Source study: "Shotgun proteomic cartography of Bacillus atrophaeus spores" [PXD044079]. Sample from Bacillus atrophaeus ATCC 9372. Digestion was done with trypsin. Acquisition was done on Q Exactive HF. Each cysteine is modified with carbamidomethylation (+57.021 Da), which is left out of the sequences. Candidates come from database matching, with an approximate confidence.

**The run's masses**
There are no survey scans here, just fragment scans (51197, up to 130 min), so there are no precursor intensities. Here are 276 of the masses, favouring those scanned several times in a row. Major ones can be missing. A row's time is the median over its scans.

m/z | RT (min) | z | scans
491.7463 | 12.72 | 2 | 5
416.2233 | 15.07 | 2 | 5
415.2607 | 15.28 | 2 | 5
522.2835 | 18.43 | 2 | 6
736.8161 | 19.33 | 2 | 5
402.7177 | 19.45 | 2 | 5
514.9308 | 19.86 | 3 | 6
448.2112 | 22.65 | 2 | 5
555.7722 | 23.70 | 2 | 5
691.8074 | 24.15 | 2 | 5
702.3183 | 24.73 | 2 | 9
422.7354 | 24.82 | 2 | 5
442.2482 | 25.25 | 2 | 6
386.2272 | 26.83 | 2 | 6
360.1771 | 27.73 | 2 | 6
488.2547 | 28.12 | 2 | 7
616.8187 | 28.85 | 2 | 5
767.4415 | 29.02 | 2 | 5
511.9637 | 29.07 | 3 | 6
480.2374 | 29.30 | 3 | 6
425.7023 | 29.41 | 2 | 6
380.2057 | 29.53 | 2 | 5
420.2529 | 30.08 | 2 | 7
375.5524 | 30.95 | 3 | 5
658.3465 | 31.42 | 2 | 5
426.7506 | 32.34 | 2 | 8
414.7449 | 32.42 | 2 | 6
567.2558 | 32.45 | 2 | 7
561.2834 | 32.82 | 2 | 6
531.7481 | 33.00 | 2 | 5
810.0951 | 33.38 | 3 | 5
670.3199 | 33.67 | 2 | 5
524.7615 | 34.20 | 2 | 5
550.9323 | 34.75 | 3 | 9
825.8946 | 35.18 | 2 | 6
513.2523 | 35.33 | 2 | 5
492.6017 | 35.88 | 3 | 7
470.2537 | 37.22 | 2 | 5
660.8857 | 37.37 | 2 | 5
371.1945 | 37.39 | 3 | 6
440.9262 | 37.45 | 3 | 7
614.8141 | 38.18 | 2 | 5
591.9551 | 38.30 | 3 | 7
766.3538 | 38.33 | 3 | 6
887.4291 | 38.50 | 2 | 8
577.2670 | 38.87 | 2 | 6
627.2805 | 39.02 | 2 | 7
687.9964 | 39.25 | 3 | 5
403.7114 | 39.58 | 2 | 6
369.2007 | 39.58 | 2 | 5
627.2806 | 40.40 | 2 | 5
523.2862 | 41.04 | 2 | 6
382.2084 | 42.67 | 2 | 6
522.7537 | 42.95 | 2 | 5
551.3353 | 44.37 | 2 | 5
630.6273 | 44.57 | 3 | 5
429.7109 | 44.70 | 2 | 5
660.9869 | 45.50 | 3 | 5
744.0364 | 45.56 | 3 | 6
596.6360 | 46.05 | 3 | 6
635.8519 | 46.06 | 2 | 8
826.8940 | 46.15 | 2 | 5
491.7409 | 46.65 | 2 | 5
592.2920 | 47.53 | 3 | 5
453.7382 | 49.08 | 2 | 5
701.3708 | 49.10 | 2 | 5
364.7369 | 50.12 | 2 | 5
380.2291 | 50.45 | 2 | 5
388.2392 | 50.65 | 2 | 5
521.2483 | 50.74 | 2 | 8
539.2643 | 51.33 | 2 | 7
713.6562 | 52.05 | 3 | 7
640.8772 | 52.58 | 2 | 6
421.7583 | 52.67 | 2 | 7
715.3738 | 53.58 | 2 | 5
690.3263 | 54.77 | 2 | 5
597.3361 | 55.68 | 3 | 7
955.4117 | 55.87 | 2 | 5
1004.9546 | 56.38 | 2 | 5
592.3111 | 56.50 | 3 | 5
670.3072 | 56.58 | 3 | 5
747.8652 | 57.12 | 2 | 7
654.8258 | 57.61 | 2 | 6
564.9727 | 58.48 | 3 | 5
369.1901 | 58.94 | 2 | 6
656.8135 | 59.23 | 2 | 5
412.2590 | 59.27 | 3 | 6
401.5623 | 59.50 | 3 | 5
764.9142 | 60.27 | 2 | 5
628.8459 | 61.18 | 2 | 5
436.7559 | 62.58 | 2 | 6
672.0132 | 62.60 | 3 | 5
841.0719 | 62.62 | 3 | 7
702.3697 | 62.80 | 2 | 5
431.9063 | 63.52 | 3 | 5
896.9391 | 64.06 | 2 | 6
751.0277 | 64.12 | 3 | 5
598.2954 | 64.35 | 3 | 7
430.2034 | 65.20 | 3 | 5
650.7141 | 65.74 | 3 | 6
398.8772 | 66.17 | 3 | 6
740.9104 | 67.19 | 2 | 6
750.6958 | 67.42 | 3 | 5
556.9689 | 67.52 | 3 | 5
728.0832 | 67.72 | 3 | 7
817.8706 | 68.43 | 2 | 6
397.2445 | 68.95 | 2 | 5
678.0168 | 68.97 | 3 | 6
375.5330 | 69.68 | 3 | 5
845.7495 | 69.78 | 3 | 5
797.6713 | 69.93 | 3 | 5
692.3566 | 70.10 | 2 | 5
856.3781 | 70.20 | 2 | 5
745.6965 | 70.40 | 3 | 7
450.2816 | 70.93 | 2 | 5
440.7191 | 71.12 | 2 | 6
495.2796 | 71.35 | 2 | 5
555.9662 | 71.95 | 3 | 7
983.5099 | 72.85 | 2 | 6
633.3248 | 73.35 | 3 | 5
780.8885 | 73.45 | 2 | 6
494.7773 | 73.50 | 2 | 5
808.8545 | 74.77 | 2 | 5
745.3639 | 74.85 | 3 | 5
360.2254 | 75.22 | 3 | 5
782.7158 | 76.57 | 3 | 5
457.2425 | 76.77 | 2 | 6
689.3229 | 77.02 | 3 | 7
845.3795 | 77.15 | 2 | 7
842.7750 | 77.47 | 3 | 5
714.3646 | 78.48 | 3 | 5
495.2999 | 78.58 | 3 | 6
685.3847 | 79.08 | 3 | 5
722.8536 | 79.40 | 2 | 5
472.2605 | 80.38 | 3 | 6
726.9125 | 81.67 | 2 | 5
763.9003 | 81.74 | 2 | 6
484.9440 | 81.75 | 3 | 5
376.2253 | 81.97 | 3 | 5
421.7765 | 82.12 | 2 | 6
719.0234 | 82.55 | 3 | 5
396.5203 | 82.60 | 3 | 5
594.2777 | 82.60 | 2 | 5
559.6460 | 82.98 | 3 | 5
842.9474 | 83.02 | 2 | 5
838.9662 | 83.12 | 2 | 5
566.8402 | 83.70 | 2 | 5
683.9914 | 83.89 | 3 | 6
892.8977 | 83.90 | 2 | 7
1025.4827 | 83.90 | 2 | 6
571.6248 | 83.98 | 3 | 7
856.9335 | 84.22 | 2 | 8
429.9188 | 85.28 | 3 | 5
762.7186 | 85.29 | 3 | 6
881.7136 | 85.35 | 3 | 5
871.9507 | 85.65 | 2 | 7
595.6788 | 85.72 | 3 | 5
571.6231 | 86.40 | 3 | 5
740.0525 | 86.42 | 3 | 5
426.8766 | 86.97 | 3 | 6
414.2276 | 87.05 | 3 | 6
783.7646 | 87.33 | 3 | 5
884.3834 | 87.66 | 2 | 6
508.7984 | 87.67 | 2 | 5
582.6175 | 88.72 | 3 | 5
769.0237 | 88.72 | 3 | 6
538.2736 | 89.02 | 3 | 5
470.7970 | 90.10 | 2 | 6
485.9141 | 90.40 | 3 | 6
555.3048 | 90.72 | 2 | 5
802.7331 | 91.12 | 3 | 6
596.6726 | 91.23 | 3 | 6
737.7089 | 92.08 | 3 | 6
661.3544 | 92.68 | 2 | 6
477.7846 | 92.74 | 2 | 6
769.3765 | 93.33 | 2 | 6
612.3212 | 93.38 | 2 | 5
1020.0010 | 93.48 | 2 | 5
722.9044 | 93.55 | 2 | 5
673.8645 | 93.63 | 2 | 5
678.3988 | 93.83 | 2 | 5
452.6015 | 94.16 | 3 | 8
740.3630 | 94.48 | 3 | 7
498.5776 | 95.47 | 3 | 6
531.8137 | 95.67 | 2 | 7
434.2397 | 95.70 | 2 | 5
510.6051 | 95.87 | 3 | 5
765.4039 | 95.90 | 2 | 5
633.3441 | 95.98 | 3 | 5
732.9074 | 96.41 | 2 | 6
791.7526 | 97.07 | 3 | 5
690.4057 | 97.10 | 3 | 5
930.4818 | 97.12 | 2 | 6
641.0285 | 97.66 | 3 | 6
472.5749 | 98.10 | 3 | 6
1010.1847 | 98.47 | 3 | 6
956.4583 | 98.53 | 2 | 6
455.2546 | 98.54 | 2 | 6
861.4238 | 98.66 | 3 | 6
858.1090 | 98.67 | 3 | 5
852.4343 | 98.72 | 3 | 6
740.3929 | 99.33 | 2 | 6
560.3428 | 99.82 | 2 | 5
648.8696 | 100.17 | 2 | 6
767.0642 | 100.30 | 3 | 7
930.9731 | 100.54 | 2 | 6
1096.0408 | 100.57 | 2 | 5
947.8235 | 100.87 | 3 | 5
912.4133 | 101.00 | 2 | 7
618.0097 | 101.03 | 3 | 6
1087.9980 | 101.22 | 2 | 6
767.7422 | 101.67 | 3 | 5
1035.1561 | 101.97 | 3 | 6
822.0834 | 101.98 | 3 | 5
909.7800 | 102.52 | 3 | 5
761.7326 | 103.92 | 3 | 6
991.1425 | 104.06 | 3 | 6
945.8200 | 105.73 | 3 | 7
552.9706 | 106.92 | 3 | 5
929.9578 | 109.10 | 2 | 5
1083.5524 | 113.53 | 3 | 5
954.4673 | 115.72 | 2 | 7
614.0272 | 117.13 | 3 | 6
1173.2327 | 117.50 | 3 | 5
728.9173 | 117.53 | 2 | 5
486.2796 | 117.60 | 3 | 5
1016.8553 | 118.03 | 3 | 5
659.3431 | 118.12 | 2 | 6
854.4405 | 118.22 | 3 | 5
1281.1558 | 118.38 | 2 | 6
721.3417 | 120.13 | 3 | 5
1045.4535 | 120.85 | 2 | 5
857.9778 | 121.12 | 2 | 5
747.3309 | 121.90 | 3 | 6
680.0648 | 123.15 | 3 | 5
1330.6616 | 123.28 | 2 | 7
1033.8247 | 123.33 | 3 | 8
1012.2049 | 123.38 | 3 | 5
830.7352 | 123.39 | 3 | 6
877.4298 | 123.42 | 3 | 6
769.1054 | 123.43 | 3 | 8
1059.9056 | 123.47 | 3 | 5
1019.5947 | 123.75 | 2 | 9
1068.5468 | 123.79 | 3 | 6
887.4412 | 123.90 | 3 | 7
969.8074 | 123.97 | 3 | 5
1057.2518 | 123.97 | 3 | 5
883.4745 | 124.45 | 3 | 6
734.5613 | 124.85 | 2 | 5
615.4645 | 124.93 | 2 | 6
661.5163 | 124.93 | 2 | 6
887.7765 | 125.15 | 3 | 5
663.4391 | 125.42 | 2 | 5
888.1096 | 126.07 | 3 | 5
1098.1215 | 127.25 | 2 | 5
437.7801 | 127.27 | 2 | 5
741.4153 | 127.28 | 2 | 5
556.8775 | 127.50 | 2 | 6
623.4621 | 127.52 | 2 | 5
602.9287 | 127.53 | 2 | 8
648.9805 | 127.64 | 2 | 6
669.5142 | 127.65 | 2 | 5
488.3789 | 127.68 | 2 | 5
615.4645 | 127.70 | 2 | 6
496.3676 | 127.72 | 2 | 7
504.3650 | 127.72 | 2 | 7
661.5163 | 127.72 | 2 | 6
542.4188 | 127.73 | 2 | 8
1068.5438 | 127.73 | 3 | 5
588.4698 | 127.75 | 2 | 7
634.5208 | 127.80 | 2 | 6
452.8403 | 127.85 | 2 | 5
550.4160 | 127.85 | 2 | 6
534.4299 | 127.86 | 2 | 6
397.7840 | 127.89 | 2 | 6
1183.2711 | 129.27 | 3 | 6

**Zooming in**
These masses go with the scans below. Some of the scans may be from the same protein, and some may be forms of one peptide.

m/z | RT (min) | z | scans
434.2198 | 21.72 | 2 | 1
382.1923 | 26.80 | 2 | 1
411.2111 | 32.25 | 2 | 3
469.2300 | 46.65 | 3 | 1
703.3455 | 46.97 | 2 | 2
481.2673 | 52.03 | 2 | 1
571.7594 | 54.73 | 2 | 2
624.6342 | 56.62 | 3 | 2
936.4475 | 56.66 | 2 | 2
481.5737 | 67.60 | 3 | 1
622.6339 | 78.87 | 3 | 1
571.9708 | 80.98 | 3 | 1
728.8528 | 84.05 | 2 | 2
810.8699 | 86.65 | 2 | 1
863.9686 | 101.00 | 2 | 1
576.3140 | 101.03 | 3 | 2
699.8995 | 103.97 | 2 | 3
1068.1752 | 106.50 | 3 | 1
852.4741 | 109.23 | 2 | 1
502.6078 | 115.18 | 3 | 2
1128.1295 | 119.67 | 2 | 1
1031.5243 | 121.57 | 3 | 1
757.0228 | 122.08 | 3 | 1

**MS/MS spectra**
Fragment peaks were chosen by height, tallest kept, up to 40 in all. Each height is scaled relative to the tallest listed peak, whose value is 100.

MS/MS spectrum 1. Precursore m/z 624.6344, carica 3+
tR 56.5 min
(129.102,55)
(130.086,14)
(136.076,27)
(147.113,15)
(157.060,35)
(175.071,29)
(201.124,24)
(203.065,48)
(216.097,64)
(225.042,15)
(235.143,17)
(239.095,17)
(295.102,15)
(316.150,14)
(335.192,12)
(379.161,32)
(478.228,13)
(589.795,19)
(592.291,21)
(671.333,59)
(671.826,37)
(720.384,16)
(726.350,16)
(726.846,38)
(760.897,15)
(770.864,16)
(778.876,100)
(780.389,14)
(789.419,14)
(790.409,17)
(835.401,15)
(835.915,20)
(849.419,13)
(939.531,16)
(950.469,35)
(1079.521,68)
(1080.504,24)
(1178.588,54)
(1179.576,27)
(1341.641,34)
Peak labels: y1 at 147.11, y3 at 335.19, y5 at 592.29, y6 at 720.38, y7 at 849.42, y8 at 950.47, y9 at 1079.52, y10 at 1178.59, y10^2+ at 589.80, y11 at 1341.64, y11^2+ at 671.33, y13^2+ at 778.88, y14^2+ at 835.40, b2 at 203.07, b3 at 316.15, y1-18 at 129.10, y1-17 at 130.09, y12-18^2+ at 726.35, y12-17^2+ at 726.85, a2 at 175.07, int IS at 201.12, int SQ at 216.10, int SQY at 379.16, int SQYV at 478.23, imm. Y at 136.08
Candidate peptides:
  SDISQYVETEKEQSTK, 99%
Source protein: GltT (BATR1942_02725, A0ABN3Z761)

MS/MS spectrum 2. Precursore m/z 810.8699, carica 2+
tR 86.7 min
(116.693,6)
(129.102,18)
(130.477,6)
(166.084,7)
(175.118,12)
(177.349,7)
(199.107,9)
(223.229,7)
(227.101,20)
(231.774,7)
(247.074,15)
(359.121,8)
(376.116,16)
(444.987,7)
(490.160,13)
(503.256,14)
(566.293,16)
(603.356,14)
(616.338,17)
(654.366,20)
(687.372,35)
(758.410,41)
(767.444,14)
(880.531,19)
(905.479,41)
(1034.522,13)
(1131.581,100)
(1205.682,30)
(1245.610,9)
Peak labels: y1 at 175.12, y4 at 503.26, y5 at 616.34, y6 at 687.37, y7 at 758.41, y8 at 905.48, y9 at 1034.52, y10 at 1131.58, y10^2+ at 566.29, y11 at 1245.61, b2 at 247.07, b3 at 376.12, b4 at 490.16, int PE-28 at 199.11, int PE at 227.10, int DEN at 359.12
Candidate peptides:
  MDENPEFAAIEQAR, 99%
Source protein: HTH-type transcriptional regulator (BATR1942_13350, A0ABM5M0A2)

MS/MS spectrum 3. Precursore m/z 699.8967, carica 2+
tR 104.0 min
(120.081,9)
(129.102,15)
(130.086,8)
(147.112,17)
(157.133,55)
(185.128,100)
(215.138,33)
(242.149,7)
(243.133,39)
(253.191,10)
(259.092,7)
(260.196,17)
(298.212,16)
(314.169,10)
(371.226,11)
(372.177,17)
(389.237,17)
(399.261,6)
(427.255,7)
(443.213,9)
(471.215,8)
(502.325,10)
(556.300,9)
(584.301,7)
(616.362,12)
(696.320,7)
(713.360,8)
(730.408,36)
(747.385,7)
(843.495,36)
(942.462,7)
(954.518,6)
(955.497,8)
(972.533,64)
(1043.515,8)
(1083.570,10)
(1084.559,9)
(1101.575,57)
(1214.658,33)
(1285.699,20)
Peak labels: y1 at 147.11, y2 at 260.20, y3 at 389.24, y4 at 502.33, y5 at 616.36, y6 at 730.41, y7 at 843.50, y8 at 972.53, y9 at 1101.58, y10 at 1214.66, y11 at 1285.70, b2 at 185.13, b3 at 298.21, b4 at 427.26, b5 at 556.30, y1-18 at 129.10, y1-17 at 130.09, y3-18 at 371.23, y8-18 at 954.52, y9-18 at 1083.57, y9-17 at 1084.56, a2 at 157.13, a4 at 399.26, int LE-28 at 215.14, int LE at 243.13, int EE at 259.09, int ALE at 314.17, int LEE at 372.18, int ALEE at 443.21, int ELNN at 471.22
Candidate peptides:
  IALEELNNIELK, 99%
Source protein: NADPH-FMN oxidoreductase (Nitroreductase) (BATR1942_20640, A0ABM5M4F0)

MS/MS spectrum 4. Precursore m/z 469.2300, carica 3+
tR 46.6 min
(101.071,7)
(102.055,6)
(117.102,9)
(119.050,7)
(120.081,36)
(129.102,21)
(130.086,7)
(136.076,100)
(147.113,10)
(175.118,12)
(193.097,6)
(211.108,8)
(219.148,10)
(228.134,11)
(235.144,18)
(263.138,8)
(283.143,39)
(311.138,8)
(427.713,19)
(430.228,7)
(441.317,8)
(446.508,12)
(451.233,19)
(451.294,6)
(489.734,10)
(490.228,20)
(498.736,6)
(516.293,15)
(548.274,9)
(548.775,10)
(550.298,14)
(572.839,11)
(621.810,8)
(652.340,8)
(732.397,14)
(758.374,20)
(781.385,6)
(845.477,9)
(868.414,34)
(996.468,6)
Peak labels: y1 at 147.11, y5 at 652.34, y6 at 781.39, y7 at 868.41, y8 at 996.47, y8^2+ at 498.74, y9^2+ at 548.27, y10^2+ at 621.81, b2 at 311.14, y1-18 at 129.10, y1-17 at 130.09, y8-18^2+ at 489.73, y8-17^2+ at 490.23, a2 at 283.14, int VQ at 228.13, imm. Q at 101.07, imm. E at 102.06, imm. F at 120.08, imm. Y at 136.08, y9^2+ iso1 at 548.78
Candidate peptides:
  YFVQSEADRYK, 99%
Source protein: acylphosphatase (BATR1942_01425, A0ABM5LTS9)

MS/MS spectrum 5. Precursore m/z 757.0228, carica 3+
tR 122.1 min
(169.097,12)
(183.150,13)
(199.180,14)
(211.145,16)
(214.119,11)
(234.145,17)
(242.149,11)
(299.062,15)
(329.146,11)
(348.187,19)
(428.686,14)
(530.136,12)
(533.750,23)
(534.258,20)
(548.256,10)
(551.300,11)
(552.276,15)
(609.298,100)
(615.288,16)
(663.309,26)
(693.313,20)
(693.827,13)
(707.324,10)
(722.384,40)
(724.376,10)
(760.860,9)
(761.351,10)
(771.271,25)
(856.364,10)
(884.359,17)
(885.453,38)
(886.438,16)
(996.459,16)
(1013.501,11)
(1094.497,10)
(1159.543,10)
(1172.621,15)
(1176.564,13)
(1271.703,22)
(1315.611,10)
Peak labels: nothing assigned
Candidate peptides: no peptide assigned

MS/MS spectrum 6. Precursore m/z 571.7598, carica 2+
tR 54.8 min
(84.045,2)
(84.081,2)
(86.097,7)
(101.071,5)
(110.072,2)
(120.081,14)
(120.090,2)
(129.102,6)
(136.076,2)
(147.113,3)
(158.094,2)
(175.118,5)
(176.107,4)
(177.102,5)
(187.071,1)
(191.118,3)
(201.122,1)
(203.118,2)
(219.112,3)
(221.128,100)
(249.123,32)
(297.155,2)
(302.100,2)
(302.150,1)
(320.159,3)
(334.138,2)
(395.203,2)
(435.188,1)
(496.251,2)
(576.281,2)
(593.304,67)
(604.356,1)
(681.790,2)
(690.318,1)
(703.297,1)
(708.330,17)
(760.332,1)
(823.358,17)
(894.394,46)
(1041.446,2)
Peak labels: y1 at 175.12, y3 at 395.20, y4 at 496.25, y5 at 593.30, y5^2+ at 297.16, y6 at 708.33, y7 at 823.36, y8 at 894.39, b2 at 249.12, b3 at 320.16, b4 at 435.19, y1-17 at 158.09, y5-17 at 576.28, y6-18 at 690.32, b3-18 at 302.15, a2 at 221.13, int AD at 187.07, int FA-28 at 191.12, int FA at 219.11, int ADD at 302.10, int FAD at 334.14, imm. F at 120.08, imm. Y at 136.08
Candidate peptides:
  TFADDPTGYR, 99%
Source protein: ABC transporter (ATP-binding protein) (BATR1942_02650, A0ABM5LUE4)

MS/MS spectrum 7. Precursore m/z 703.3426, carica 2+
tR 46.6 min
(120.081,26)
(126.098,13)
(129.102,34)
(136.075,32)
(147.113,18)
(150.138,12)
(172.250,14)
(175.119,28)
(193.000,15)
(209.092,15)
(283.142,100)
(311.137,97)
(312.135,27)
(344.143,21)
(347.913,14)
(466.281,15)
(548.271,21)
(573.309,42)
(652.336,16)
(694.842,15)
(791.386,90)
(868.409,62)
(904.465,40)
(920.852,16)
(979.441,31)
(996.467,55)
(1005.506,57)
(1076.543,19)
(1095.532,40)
Same neutral mass as scan 4, at another charge and at about the same time. The peaks in common include that scan's b2, y1, y5, y7, y8 and y9^2+.
Peak labels: y1 at 147.11, y5 at 652.34, y7 at 868.41, y8 at 996.47, y9 at 1095.53, y9^2+ at 548.27, b2 at 311.14, y1-18 at 129.10, y8-17 at 979.44, a2 at 283.14, imm. F at 120.08, imm. Y at 136.08
Candidate peptides:
  YFVQSEADRYK, 99%
Source protein: acylphosphatase (BATR1942_01425, A0ABM5LTS9)

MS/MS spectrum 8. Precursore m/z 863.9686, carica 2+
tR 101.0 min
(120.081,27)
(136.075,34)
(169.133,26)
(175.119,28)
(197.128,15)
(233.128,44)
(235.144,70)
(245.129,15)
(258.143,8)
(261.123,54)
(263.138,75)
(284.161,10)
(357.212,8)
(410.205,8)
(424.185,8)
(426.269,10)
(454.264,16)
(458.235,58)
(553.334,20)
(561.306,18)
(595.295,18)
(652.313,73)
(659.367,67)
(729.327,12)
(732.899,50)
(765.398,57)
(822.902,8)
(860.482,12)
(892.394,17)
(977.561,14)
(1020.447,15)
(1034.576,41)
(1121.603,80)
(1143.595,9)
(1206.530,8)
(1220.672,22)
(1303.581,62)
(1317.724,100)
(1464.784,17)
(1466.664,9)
Peak labels: y1 at 175.12, y4 at 458.24, y5 at 595.30, y6 at 652.31, y7 at 765.40, y10 at 1034.58, y11 at 1121.60, y11^2+ at 561.31, y12 at 1220.67, y13 at 1317.72, y13^2+ at 659.37, y14 at 1464.78, y14^2+ at 732.90, b2 at 263.14, b3 at 410.21, b2-18 at 245.13, a2 at 235.14, int PV-28 at 169.13, int PV at 197.13, int SGL at 258.14, int PVS at 284.16, int VSGL at 357.21, int PVSGL at 454.26, int PVSGLV at 553.33, imm. F at 120.08, imm. Y at 136.08
Candidate peptides:
  YVFPVSGLVIGHPADR, 99%
Source protein: NADPH-FMN oxidoreductase (Nitroreductase) (BATR1942_20640, A0ABM5M4F0)

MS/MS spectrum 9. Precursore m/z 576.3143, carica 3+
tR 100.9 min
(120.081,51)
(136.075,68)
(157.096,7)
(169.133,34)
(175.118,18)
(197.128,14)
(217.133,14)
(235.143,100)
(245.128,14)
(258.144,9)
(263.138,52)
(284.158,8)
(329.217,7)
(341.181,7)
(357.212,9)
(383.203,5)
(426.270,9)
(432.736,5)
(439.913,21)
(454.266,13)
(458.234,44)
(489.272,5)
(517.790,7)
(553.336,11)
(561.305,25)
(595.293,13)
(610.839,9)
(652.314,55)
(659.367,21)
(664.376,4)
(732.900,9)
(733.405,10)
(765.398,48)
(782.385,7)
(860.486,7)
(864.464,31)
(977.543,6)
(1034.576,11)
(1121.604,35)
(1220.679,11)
The same neutral mass as scan 8, at another charge and at about the same time. Recurring here: scan 8's y6, y7, y10, y11, y11^2+, y12, y13^2+ and y14^2+.
Peak labels: y1 at 175.12, y4 at 458.23, y5 at 595.29, y6 at 652.31, y7 at 765.40, y7^2+ at 383.20, y8 at 864.46, y8^2+ at 432.74, y9 at 977.54, y10 at 1034.58, y10^2+ at 517.79, y11 at 1121.60, y11^2+ at 561.31, y12 at 1220.68, y12^2+ at 610.84, y13^2+ at 659.37, y13^3+ at 439.91, y14^2+ at 732.90, b2 at 263.14, b2-18 at 245.13, a2 at 235.14, int PV-28 at 169.13, int PV at 197.13, int SGL at 258.14, int PVS at 284.16, int PVSG at 341.18, int VSGL at 357.21, int PVSGL at 454.27, int PVSGLV at 553.34, imm. F at 120.08, imm. Y at 136.08, y14^2+ iso1 at 733.41
Candidate peptides:
  YVFPVSGLVIGHPADR, 99%
Source protein: NADPH-FMN oxidoreductase (Nitroreductase) (BATR1942_20640, A0ABM5M4F0)

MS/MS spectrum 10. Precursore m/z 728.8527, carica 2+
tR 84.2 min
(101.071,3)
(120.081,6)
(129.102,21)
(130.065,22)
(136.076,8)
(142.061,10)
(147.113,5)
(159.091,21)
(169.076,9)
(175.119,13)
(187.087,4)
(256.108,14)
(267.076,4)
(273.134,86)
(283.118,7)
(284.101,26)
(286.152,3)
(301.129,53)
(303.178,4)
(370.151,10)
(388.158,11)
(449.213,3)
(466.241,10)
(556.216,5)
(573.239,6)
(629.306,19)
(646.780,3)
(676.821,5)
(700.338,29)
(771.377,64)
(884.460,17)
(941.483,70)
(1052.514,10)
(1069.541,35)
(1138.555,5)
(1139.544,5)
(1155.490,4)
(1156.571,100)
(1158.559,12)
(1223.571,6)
Peak labels: y1 at 175.12, y2 at 303.18, y3 at 466.24, y4 at 629.31, y5 at 700.34, y6 at 771.38, y7 at 884.46, y8 at 941.48, y9 at 1069.54, y10 at 1156.57, b2 at 301.13, b3 at 388.16, b5 at 573.24, y2-17 at 286.15, y3-17 at 449.21, y9-17 at 1052.51, y10-18 at 1138.56, y10-17 at 1139.54, b2-18 at 283.12, b2-17 at 284.10, b3-18 at 370.15, b5-17 at 556.22, a2 at 273.13, imm. Q at 101.07, imm. Y at 136.08, imm. W at 159.09
Candidate peptides:
  NWSQGIAAYYQR, 99%
Source protein: NADPH-FMN oxidoreductase (Nitroreductase) (BATR1942_20640, A0ABM5M4F0)

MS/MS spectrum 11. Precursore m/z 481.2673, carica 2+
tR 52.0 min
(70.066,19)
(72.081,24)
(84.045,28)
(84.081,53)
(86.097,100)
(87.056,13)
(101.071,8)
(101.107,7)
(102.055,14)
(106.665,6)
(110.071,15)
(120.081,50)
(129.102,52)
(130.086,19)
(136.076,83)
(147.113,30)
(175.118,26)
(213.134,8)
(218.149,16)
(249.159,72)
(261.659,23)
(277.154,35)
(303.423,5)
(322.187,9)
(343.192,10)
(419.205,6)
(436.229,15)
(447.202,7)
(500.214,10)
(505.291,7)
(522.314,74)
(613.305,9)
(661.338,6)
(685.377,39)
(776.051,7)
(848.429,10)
Peak labels: y1 at 175.12, y4 at 522.31, y4^2+ at 261.66, y5 at 685.38, y5^2+ at 343.19, b2 at 277.15, y4-17 at 505.29, a2 at 249.16, imm. P at 70.07, imm. L/I at 86.10, imm. H at 110.07, imm. Y at 136.08
Candidate peptides:
  LYYPHIR, 98%
Source protein: NADPH-FMN oxidoreductase (Nitroreductase) (BATR1942_20640, A0ABM5M4F0)

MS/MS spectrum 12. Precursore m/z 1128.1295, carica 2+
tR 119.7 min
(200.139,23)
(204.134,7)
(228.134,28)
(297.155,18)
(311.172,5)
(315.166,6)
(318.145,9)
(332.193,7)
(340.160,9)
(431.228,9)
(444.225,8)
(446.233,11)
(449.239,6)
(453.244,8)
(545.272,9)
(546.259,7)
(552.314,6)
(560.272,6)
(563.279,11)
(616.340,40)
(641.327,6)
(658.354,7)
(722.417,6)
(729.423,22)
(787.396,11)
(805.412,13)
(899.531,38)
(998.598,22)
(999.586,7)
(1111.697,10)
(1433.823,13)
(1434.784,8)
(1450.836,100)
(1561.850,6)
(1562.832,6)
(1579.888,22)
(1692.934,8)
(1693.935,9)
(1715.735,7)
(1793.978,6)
Peak labels: y2 at 204.13, y4 at 332.19, y5 at 446.23, y7 at 616.34, y8 at 729.42, y10 at 899.53, y11 at 998.60, y15 at 1450.84, y16 at 1579.89, b2 at 228.13, b3 at 315.17, b5 at 563.28, b7 at 805.41, y15-17 at 1433.82, y16-18 at 1561.85, y16-17 at 1562.83, b3-18 at 297.16, b4-18 at 444.23, b5-18 at 545.27, b5-17 at 546.26, b6-18 at 658.35, b7-18 at 787.40, a2 at 200.14, int PNQ at 340.16, int ISFT at 449.24, int PNQI at 453.24, int PNQIV at 552.31
Candidate peptides:
  NISFTLEPNQIVGLIGLNGAGK, 90%
Source protein: ABC transporter (ATP-binding protein) (BATR1942_02650, A0ABM5LUE4)

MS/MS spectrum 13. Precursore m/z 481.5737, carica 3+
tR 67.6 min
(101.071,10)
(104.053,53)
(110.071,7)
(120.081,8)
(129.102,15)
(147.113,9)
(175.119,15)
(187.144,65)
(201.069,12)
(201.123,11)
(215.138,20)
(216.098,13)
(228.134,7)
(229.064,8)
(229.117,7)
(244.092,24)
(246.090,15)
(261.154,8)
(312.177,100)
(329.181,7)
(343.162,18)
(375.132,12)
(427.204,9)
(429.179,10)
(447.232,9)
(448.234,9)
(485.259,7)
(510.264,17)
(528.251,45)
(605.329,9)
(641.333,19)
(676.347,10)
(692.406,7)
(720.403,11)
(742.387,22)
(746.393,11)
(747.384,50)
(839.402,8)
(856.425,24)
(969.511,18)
Peak labels: y1 at 175.12, y2 at 312.18, y3 at 427.20, y4 at 528.25, y5 at 641.33, y6 at 742.39, y7 at 856.43, y8 at 969.51, y8^2+ at 485.26, b2 at 246.09, b3 at 375.13, y7-17 at 839.40, b2-17 at 229.06, int TL-28 at 187.14, int EV-28 at 201.12, int TL at 215.14, int NT at 216.10, int LN at 228.13, int EV at 229.12, int NE at 244.09, int LNT at 329.18, int NEV at 343.16, imm. M at 104.05, imm. H at 110.07
Candidate peptides:
  MNEVLNTLTDHR, 99%
Source protein: NADPH-FMN oxidoreductase (Nitroreductase) (BATR1942_20640, A0ABM5M4F0)

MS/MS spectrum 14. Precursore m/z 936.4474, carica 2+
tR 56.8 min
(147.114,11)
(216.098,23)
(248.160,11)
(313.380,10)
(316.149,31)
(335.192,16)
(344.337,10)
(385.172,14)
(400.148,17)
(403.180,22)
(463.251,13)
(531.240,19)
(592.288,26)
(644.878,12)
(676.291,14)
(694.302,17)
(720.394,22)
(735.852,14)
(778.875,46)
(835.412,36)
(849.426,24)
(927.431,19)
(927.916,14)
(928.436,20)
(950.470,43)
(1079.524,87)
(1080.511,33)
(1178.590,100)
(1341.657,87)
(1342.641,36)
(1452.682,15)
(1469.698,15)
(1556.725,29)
Same neutral mass as scan 1, at another charge and at about the same time. The peaks in common include scan 1's y6, y7, y8, y9, y10, y11, y13^2+ and y14^2+.
Peak labels: y1 at 147.11, y2 at 248.16, y3 at 335.19, y4 at 463.25, y5 at 592.29, y6 at 720.39, y7 at 849.43, y8 at 950.47, y9 at 1079.52, y10 at 1178.59, y11 at 1341.66, y12 at 1469.70, y13 at 1556.73, y13^2+ at 778.88, y14^2+ at 835.41, b3 at 316.15, b4 at 403.18, b5 at 531.24, b6 at 694.30, y12-17 at 1452.68, b4-18 at 385.17, b6-18 at 676.29, precursor-18^2+ at 927.43, precursor-17^2+ at 927.92, int SQ at 216.10
Candidate peptides:
  SDISQYVETEKEQSTK, 99%
Source protein: GltT (BATR1942_02725, A0ABN3Z761)

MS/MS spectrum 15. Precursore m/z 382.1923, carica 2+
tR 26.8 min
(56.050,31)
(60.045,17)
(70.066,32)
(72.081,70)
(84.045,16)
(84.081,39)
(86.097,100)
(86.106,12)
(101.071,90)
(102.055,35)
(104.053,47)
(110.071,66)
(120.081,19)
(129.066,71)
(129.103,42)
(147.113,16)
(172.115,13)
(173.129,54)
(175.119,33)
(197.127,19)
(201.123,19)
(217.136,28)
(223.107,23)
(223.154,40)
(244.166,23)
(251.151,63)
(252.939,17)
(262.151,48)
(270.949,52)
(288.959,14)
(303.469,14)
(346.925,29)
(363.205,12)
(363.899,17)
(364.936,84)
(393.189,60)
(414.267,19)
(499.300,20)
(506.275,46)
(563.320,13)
Peak labels: y1 at 175.12, y2 at 262.15, y3 at 393.19, y4 at 506.28, b2 at 129.07, a2 at 101.07, imm. S at 60.05, imm. E-18 at 84.05, imm. L/I at 86.10, imm. E at 102.06, imm. M at 104.05
Candidate peptides:
  GAEIMSR, 99%
Source protein: GltT (BATR1942_02725, A0ABN3Z761)

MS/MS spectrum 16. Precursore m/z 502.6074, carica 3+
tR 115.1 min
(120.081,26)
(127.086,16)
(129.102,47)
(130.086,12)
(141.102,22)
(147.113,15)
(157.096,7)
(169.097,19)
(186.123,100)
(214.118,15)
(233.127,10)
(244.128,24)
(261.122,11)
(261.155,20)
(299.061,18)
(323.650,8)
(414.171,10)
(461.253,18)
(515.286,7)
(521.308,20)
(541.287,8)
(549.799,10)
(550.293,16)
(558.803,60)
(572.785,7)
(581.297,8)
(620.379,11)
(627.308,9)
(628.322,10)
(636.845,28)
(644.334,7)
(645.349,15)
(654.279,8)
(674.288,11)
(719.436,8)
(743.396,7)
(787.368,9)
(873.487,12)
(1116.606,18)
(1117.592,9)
Peak labels: nothing assigned
Candidate peptides: unknown

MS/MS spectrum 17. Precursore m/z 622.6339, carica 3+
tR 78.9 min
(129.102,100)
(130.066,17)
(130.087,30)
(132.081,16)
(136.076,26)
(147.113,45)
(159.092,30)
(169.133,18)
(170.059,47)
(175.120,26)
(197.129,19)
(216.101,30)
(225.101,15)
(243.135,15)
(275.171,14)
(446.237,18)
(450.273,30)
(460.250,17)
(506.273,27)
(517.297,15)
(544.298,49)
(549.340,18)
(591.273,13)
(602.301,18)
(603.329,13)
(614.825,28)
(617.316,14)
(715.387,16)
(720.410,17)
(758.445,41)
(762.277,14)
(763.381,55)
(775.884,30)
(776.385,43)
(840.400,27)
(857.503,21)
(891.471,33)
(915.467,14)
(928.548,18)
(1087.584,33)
Peak labels: y1 at 175.12, y4 at 506.27, y7 at 763.38, y8 at 891.47, y8^2+ at 446.24, y10 at 1087.58, y10^2+ at 544.30, y14^2+ at 775.88, y15^2+ at 840.40, y5-18 at 617.32, b6-17 at 762.28, imm. Y at 136.08, imm. W at 159.09, y14^2+ iso1 at 776.39
Candidate peptides:
  WEGQYDPVKGAEIMSR, 90%
Source protein: GltT (BATR1942_02725, A0ABN3Z761)

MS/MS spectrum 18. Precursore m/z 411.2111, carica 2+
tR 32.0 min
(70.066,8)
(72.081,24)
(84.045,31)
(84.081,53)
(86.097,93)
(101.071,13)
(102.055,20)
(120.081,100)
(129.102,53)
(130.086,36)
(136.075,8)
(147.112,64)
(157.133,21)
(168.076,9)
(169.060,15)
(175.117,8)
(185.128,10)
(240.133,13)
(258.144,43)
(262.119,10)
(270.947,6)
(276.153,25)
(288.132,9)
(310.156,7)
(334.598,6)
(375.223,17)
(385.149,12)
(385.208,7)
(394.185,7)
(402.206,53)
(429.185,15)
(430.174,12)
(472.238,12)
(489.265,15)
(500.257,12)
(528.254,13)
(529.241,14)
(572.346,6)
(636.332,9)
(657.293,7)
Peak labels: y1 at 147.11, y2 at 276.15, y3 at 375.22, y4 at 489.27, y5 at 636.33, y1-18 at 129.10, y1-17 at 130.09, y2-18 at 258.14, y4-17 at 472.24, y5-17^2+ at 310.16, b2-18 at 168.08, b2-17 at 169.06, b4-18 at 429.19, b4-17 at 430.17, b5-18 at 528.25, b5-17 at 529.24, b6-18 at 657.29, a1 at 101.07, precursor-18^2+ at 402.21, int FN at 262.12, imm. V at 72.08, imm. E-18 at 84.05, imm. K-17 at 84.08, imm. E at 102.06, imm. F at 120.08
Candidate peptides:
  QGFNVEK, 99%
Source protein: NADPH-FMN oxidoreductase (Nitroreductase) (BATR1942_20640, A0ABM5M4F0)

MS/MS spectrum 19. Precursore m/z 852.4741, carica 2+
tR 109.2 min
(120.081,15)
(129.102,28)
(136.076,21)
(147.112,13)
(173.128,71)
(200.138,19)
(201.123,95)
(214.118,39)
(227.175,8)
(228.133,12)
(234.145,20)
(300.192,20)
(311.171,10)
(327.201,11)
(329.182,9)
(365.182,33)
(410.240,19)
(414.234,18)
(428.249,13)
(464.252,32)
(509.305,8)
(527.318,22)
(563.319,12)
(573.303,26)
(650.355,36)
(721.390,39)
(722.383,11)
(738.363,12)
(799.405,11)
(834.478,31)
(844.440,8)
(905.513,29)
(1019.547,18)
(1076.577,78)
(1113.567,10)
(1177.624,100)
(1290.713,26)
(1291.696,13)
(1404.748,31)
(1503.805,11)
Peak labels: y1 at 147.11, y2 at 234.15, y3 at 365.18, y4 at 464.25, y5 at 563.32, y6 at 650.36, y7 at 721.39, y8 at 834.48, y9 at 905.51, y10 at 1019.55, y11 at 1076.58, y12 at 1177.62, y13 at 1290.71, y14 at 1404.75, y15 at 1503.81, b2 at 201.12, b3 at 300.19, b4 at 414.23, b5 at 527.32, y1-18 at 129.10, b5-18 at 509.31, a2 at 173.13, int NL-28 at 200.14, int VN at 214.12, int NL at 228.13, int NLT-18 at 311.17, int VNL at 327.20, int NLT at 329.18, int VNLT at 428.25
Candidate peptides:
  TVVNLTGNALASVVMSK, 99%
Source protein: GltT (BATR1942_02725, A0ABN3Z761)

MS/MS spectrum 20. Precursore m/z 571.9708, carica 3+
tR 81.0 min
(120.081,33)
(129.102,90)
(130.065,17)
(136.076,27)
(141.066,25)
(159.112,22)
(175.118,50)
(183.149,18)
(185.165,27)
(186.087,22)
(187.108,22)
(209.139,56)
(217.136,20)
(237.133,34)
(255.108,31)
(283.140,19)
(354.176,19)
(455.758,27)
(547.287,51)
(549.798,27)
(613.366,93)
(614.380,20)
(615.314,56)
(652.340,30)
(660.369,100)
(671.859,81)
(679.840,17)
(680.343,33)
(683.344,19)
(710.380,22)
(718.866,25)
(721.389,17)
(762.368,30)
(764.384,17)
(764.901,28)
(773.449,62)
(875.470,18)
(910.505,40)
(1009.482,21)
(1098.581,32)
Peak labels: y1 at 175.12, y5 at 547.29, y6 at 660.37, y7 at 773.45, y8 at 910.51, y8^2+ at 455.76, y10 at 1098.58, y10^2+ at 549.80, y11^2+ at 615.31, y12^2+ at 671.86, y13^2+ at 721.39, y14^2+ at 764.90, b3 at 186.09, b4-18 at 255.11, b5-18 at 354.18, int SV-28 at 159.11, int SV at 187.11
Candidate peptides:
  GGASVLMSTHILATAER, 99%
Source protein: ABC transporter (ATP-binding protein) (BATR1942_02650, A0ABM5LUE4)

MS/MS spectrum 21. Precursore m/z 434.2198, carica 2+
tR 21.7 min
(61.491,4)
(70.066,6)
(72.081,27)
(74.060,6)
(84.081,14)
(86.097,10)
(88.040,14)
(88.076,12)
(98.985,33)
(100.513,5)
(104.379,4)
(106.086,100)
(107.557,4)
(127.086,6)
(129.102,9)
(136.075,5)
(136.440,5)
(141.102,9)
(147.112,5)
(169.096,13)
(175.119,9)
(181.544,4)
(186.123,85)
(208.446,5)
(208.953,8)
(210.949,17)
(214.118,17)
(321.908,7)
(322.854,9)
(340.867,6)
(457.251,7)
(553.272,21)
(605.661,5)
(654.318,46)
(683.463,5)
Peak labels: y1 at 175.12, y5 at 553.27, y6 at 654.32, b2 at 214.12, a2 at 186.12, imm. V at 72.08, imm. T at 74.06, imm. Y at 136.08
Candidate peptides:
  NVTGGYTR, 55%
Source protein: ABC transporter (ATP-binding protein) (BATR1942_02650, A0ABM5LUE4), if the peptide is right

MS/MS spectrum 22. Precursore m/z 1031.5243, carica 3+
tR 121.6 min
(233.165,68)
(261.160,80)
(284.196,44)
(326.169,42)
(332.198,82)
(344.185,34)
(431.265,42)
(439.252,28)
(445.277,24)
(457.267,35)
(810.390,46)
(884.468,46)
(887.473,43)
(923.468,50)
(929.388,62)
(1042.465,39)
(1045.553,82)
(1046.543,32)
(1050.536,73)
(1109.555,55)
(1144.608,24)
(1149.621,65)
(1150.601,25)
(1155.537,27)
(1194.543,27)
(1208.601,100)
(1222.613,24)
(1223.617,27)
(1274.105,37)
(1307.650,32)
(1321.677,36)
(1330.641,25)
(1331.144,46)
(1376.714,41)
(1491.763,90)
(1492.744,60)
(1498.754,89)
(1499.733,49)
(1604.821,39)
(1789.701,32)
Peak labels: y7 at 929.39, y8 at 1042.47, y12 at 1498.75, b9 at 884.47, b11-18 at 1149.62, b11-17 at 1150.60, b17-17^2+ at 887.47
Candidate peptides:
  KISELAGGQPWIDQAPVFLLFCADFNR, 60%
Source protein: NADPH-FMN oxidoreductase (Nitroreductase) (BATR1942_20640, A0ABM5M4F0), if the peptide is right

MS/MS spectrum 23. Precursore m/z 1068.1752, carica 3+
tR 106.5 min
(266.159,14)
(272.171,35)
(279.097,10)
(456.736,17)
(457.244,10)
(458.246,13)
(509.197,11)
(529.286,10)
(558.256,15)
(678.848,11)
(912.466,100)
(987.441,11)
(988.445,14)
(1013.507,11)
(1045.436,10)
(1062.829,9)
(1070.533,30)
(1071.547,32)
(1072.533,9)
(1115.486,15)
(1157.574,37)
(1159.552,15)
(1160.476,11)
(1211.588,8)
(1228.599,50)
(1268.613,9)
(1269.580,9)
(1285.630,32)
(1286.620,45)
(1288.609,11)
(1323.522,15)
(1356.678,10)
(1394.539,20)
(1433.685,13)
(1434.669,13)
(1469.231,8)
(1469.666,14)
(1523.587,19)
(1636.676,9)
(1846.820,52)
Peak labels: y8 at 1045.44, y9 at 1160.48, y10 at 1323.52, y11 at 1394.54, y12 at 1523.59, y13 at 1636.68, y15 at 1846.82, b2 at 266.16, b8 at 987.44, b9 at 1115.49, b9^2+ at 558.26, b10 at 1228.60, b11 at 1356.68, b11^2+ at 678.85, b10-17 at 1211.59, b17-17^2+ at 1013.51, b18-18^2+ at 1070.53, b8 iso1 at 988.45
Candidate peptides:
  HKETYQAEQLKPLIEAYDEQMSEYMK, 90%
Source protein: NADPH-FMN oxidoreductase (Nitroreductase) (BATR1942_20640, A0ABM5M4F0)

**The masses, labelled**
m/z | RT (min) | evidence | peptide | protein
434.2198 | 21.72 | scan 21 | NVTGGYTR (uncertain) | ABC transporter (ATP-binding protein) (A0ABM5LUE4), if the peptide is right
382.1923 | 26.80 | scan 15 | GAEIMSR | GltT (A0ABN3Z761)
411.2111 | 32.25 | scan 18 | QGFNVEK | NADPH-FMN oxidoreductase (Nitroreductase) (A0ABM5M4F0)
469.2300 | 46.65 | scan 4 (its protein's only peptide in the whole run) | YFVQSEADRYK | acylphosphatase (A0ABM5LTS9) (rests on one peptide)
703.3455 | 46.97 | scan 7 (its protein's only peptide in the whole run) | YFVQSEADRYK | acylphosphatase (A0ABM5LTS9) (rests on one peptide)
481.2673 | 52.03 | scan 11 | LYYPHIR | NADPH-FMN oxidoreductase (Nitroreductase) (A0ABM5M4F0)
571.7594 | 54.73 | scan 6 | TFADDPTGYR | ABC transporter (ATP-binding protein) (A0ABM5LUE4)
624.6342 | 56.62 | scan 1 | SDISQYVETEKEQSTK | GltT (A0ABN3Z761)
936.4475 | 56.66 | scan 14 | SDISQYVETEKEQSTK | GltT (A0ABN3Z761)
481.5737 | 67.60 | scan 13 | MNEVLNTLTDHR | NADPH-FMN oxidoreductase (Nitroreductase) (A0ABM5M4F0)
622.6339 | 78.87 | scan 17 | WEGQYDPVKGAEIMSR | GltT (A0ABN3Z761)
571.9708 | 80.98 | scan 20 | GGASVLMSTHILATAER | ABC transporter (ATP-binding protein) (A0ABM5LUE4)
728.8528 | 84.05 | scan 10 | NWSQGIAAYYQR | NADPH-FMN oxidoreductase (Nitroreductase) (A0ABM5M4F0)
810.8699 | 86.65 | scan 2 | MDENPEFAAIEQAR | HTH-type transcriptional regulator (A0ABM5M0A2)
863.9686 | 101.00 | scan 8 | YVFPVSGLVIGHPADR | NADPH-FMN oxidoreductase (Nitroreductase) (A0ABM5M4F0)
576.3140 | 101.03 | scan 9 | YVFPVSGLVIGHPADR | NADPH-FMN oxidoreductase (Nitroreductase) (A0ABM5M4F0)
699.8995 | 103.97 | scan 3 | IALEELNNIELK | NADPH-FMN oxidoreductase (Nitroreductase) (A0ABM5M4F0)
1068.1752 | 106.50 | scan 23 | HKETYQAEQLKPLIEAYDEQMSEYMK | NADPH-FMN oxidoreductase (Nitroreductase) (A0ABM5M4F0)
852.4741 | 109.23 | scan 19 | TVVNLTGNALASVVMSK | GltT (A0ABN3Z761)
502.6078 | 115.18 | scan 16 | no label | -
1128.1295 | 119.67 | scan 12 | NISFTLEPNQIVGLIGLNGAGK | ABC transporter (ATP-binding protein) (A0ABM5LUE4)
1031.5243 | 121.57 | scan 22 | KISELAGGQPWIDQAPVFLLFCADFNR (uncertain) | NADPH-FMN oxidoreductase (Nitroreductase) (A0ABM5M4F0), if the peptide is right
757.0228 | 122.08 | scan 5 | no label | -

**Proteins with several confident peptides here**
- Scans 1, 14, 15, 17 and 19: 4 peptides of GltT (BATR1942_02725, A0ABN3Z761). These scans cover residues 115-130 and 386-418 of its 429 residues.
- Scans 3, 8, 9, 10, 11, 13, 18 and 23: 7 peptides of NADPH-FMN oxidoreductase (Nitroreductase) (BATR1942_20640, A0ABM5M4F0). These scans cover residues 1-12, 88-99, 154-169, 183-208, 218-236 and 242-248 of its 248 residues. Scan 22 may belong here too.
- Scans 6, 12 and 20: 3 peptides of ABC transporter (ATP-binding protein) (BATR1942_02650, A0ABM5LUE4). These scans cover residues 21-42, 66-75 and 183-199 of its 247 residues. Scan 21 may belong here too.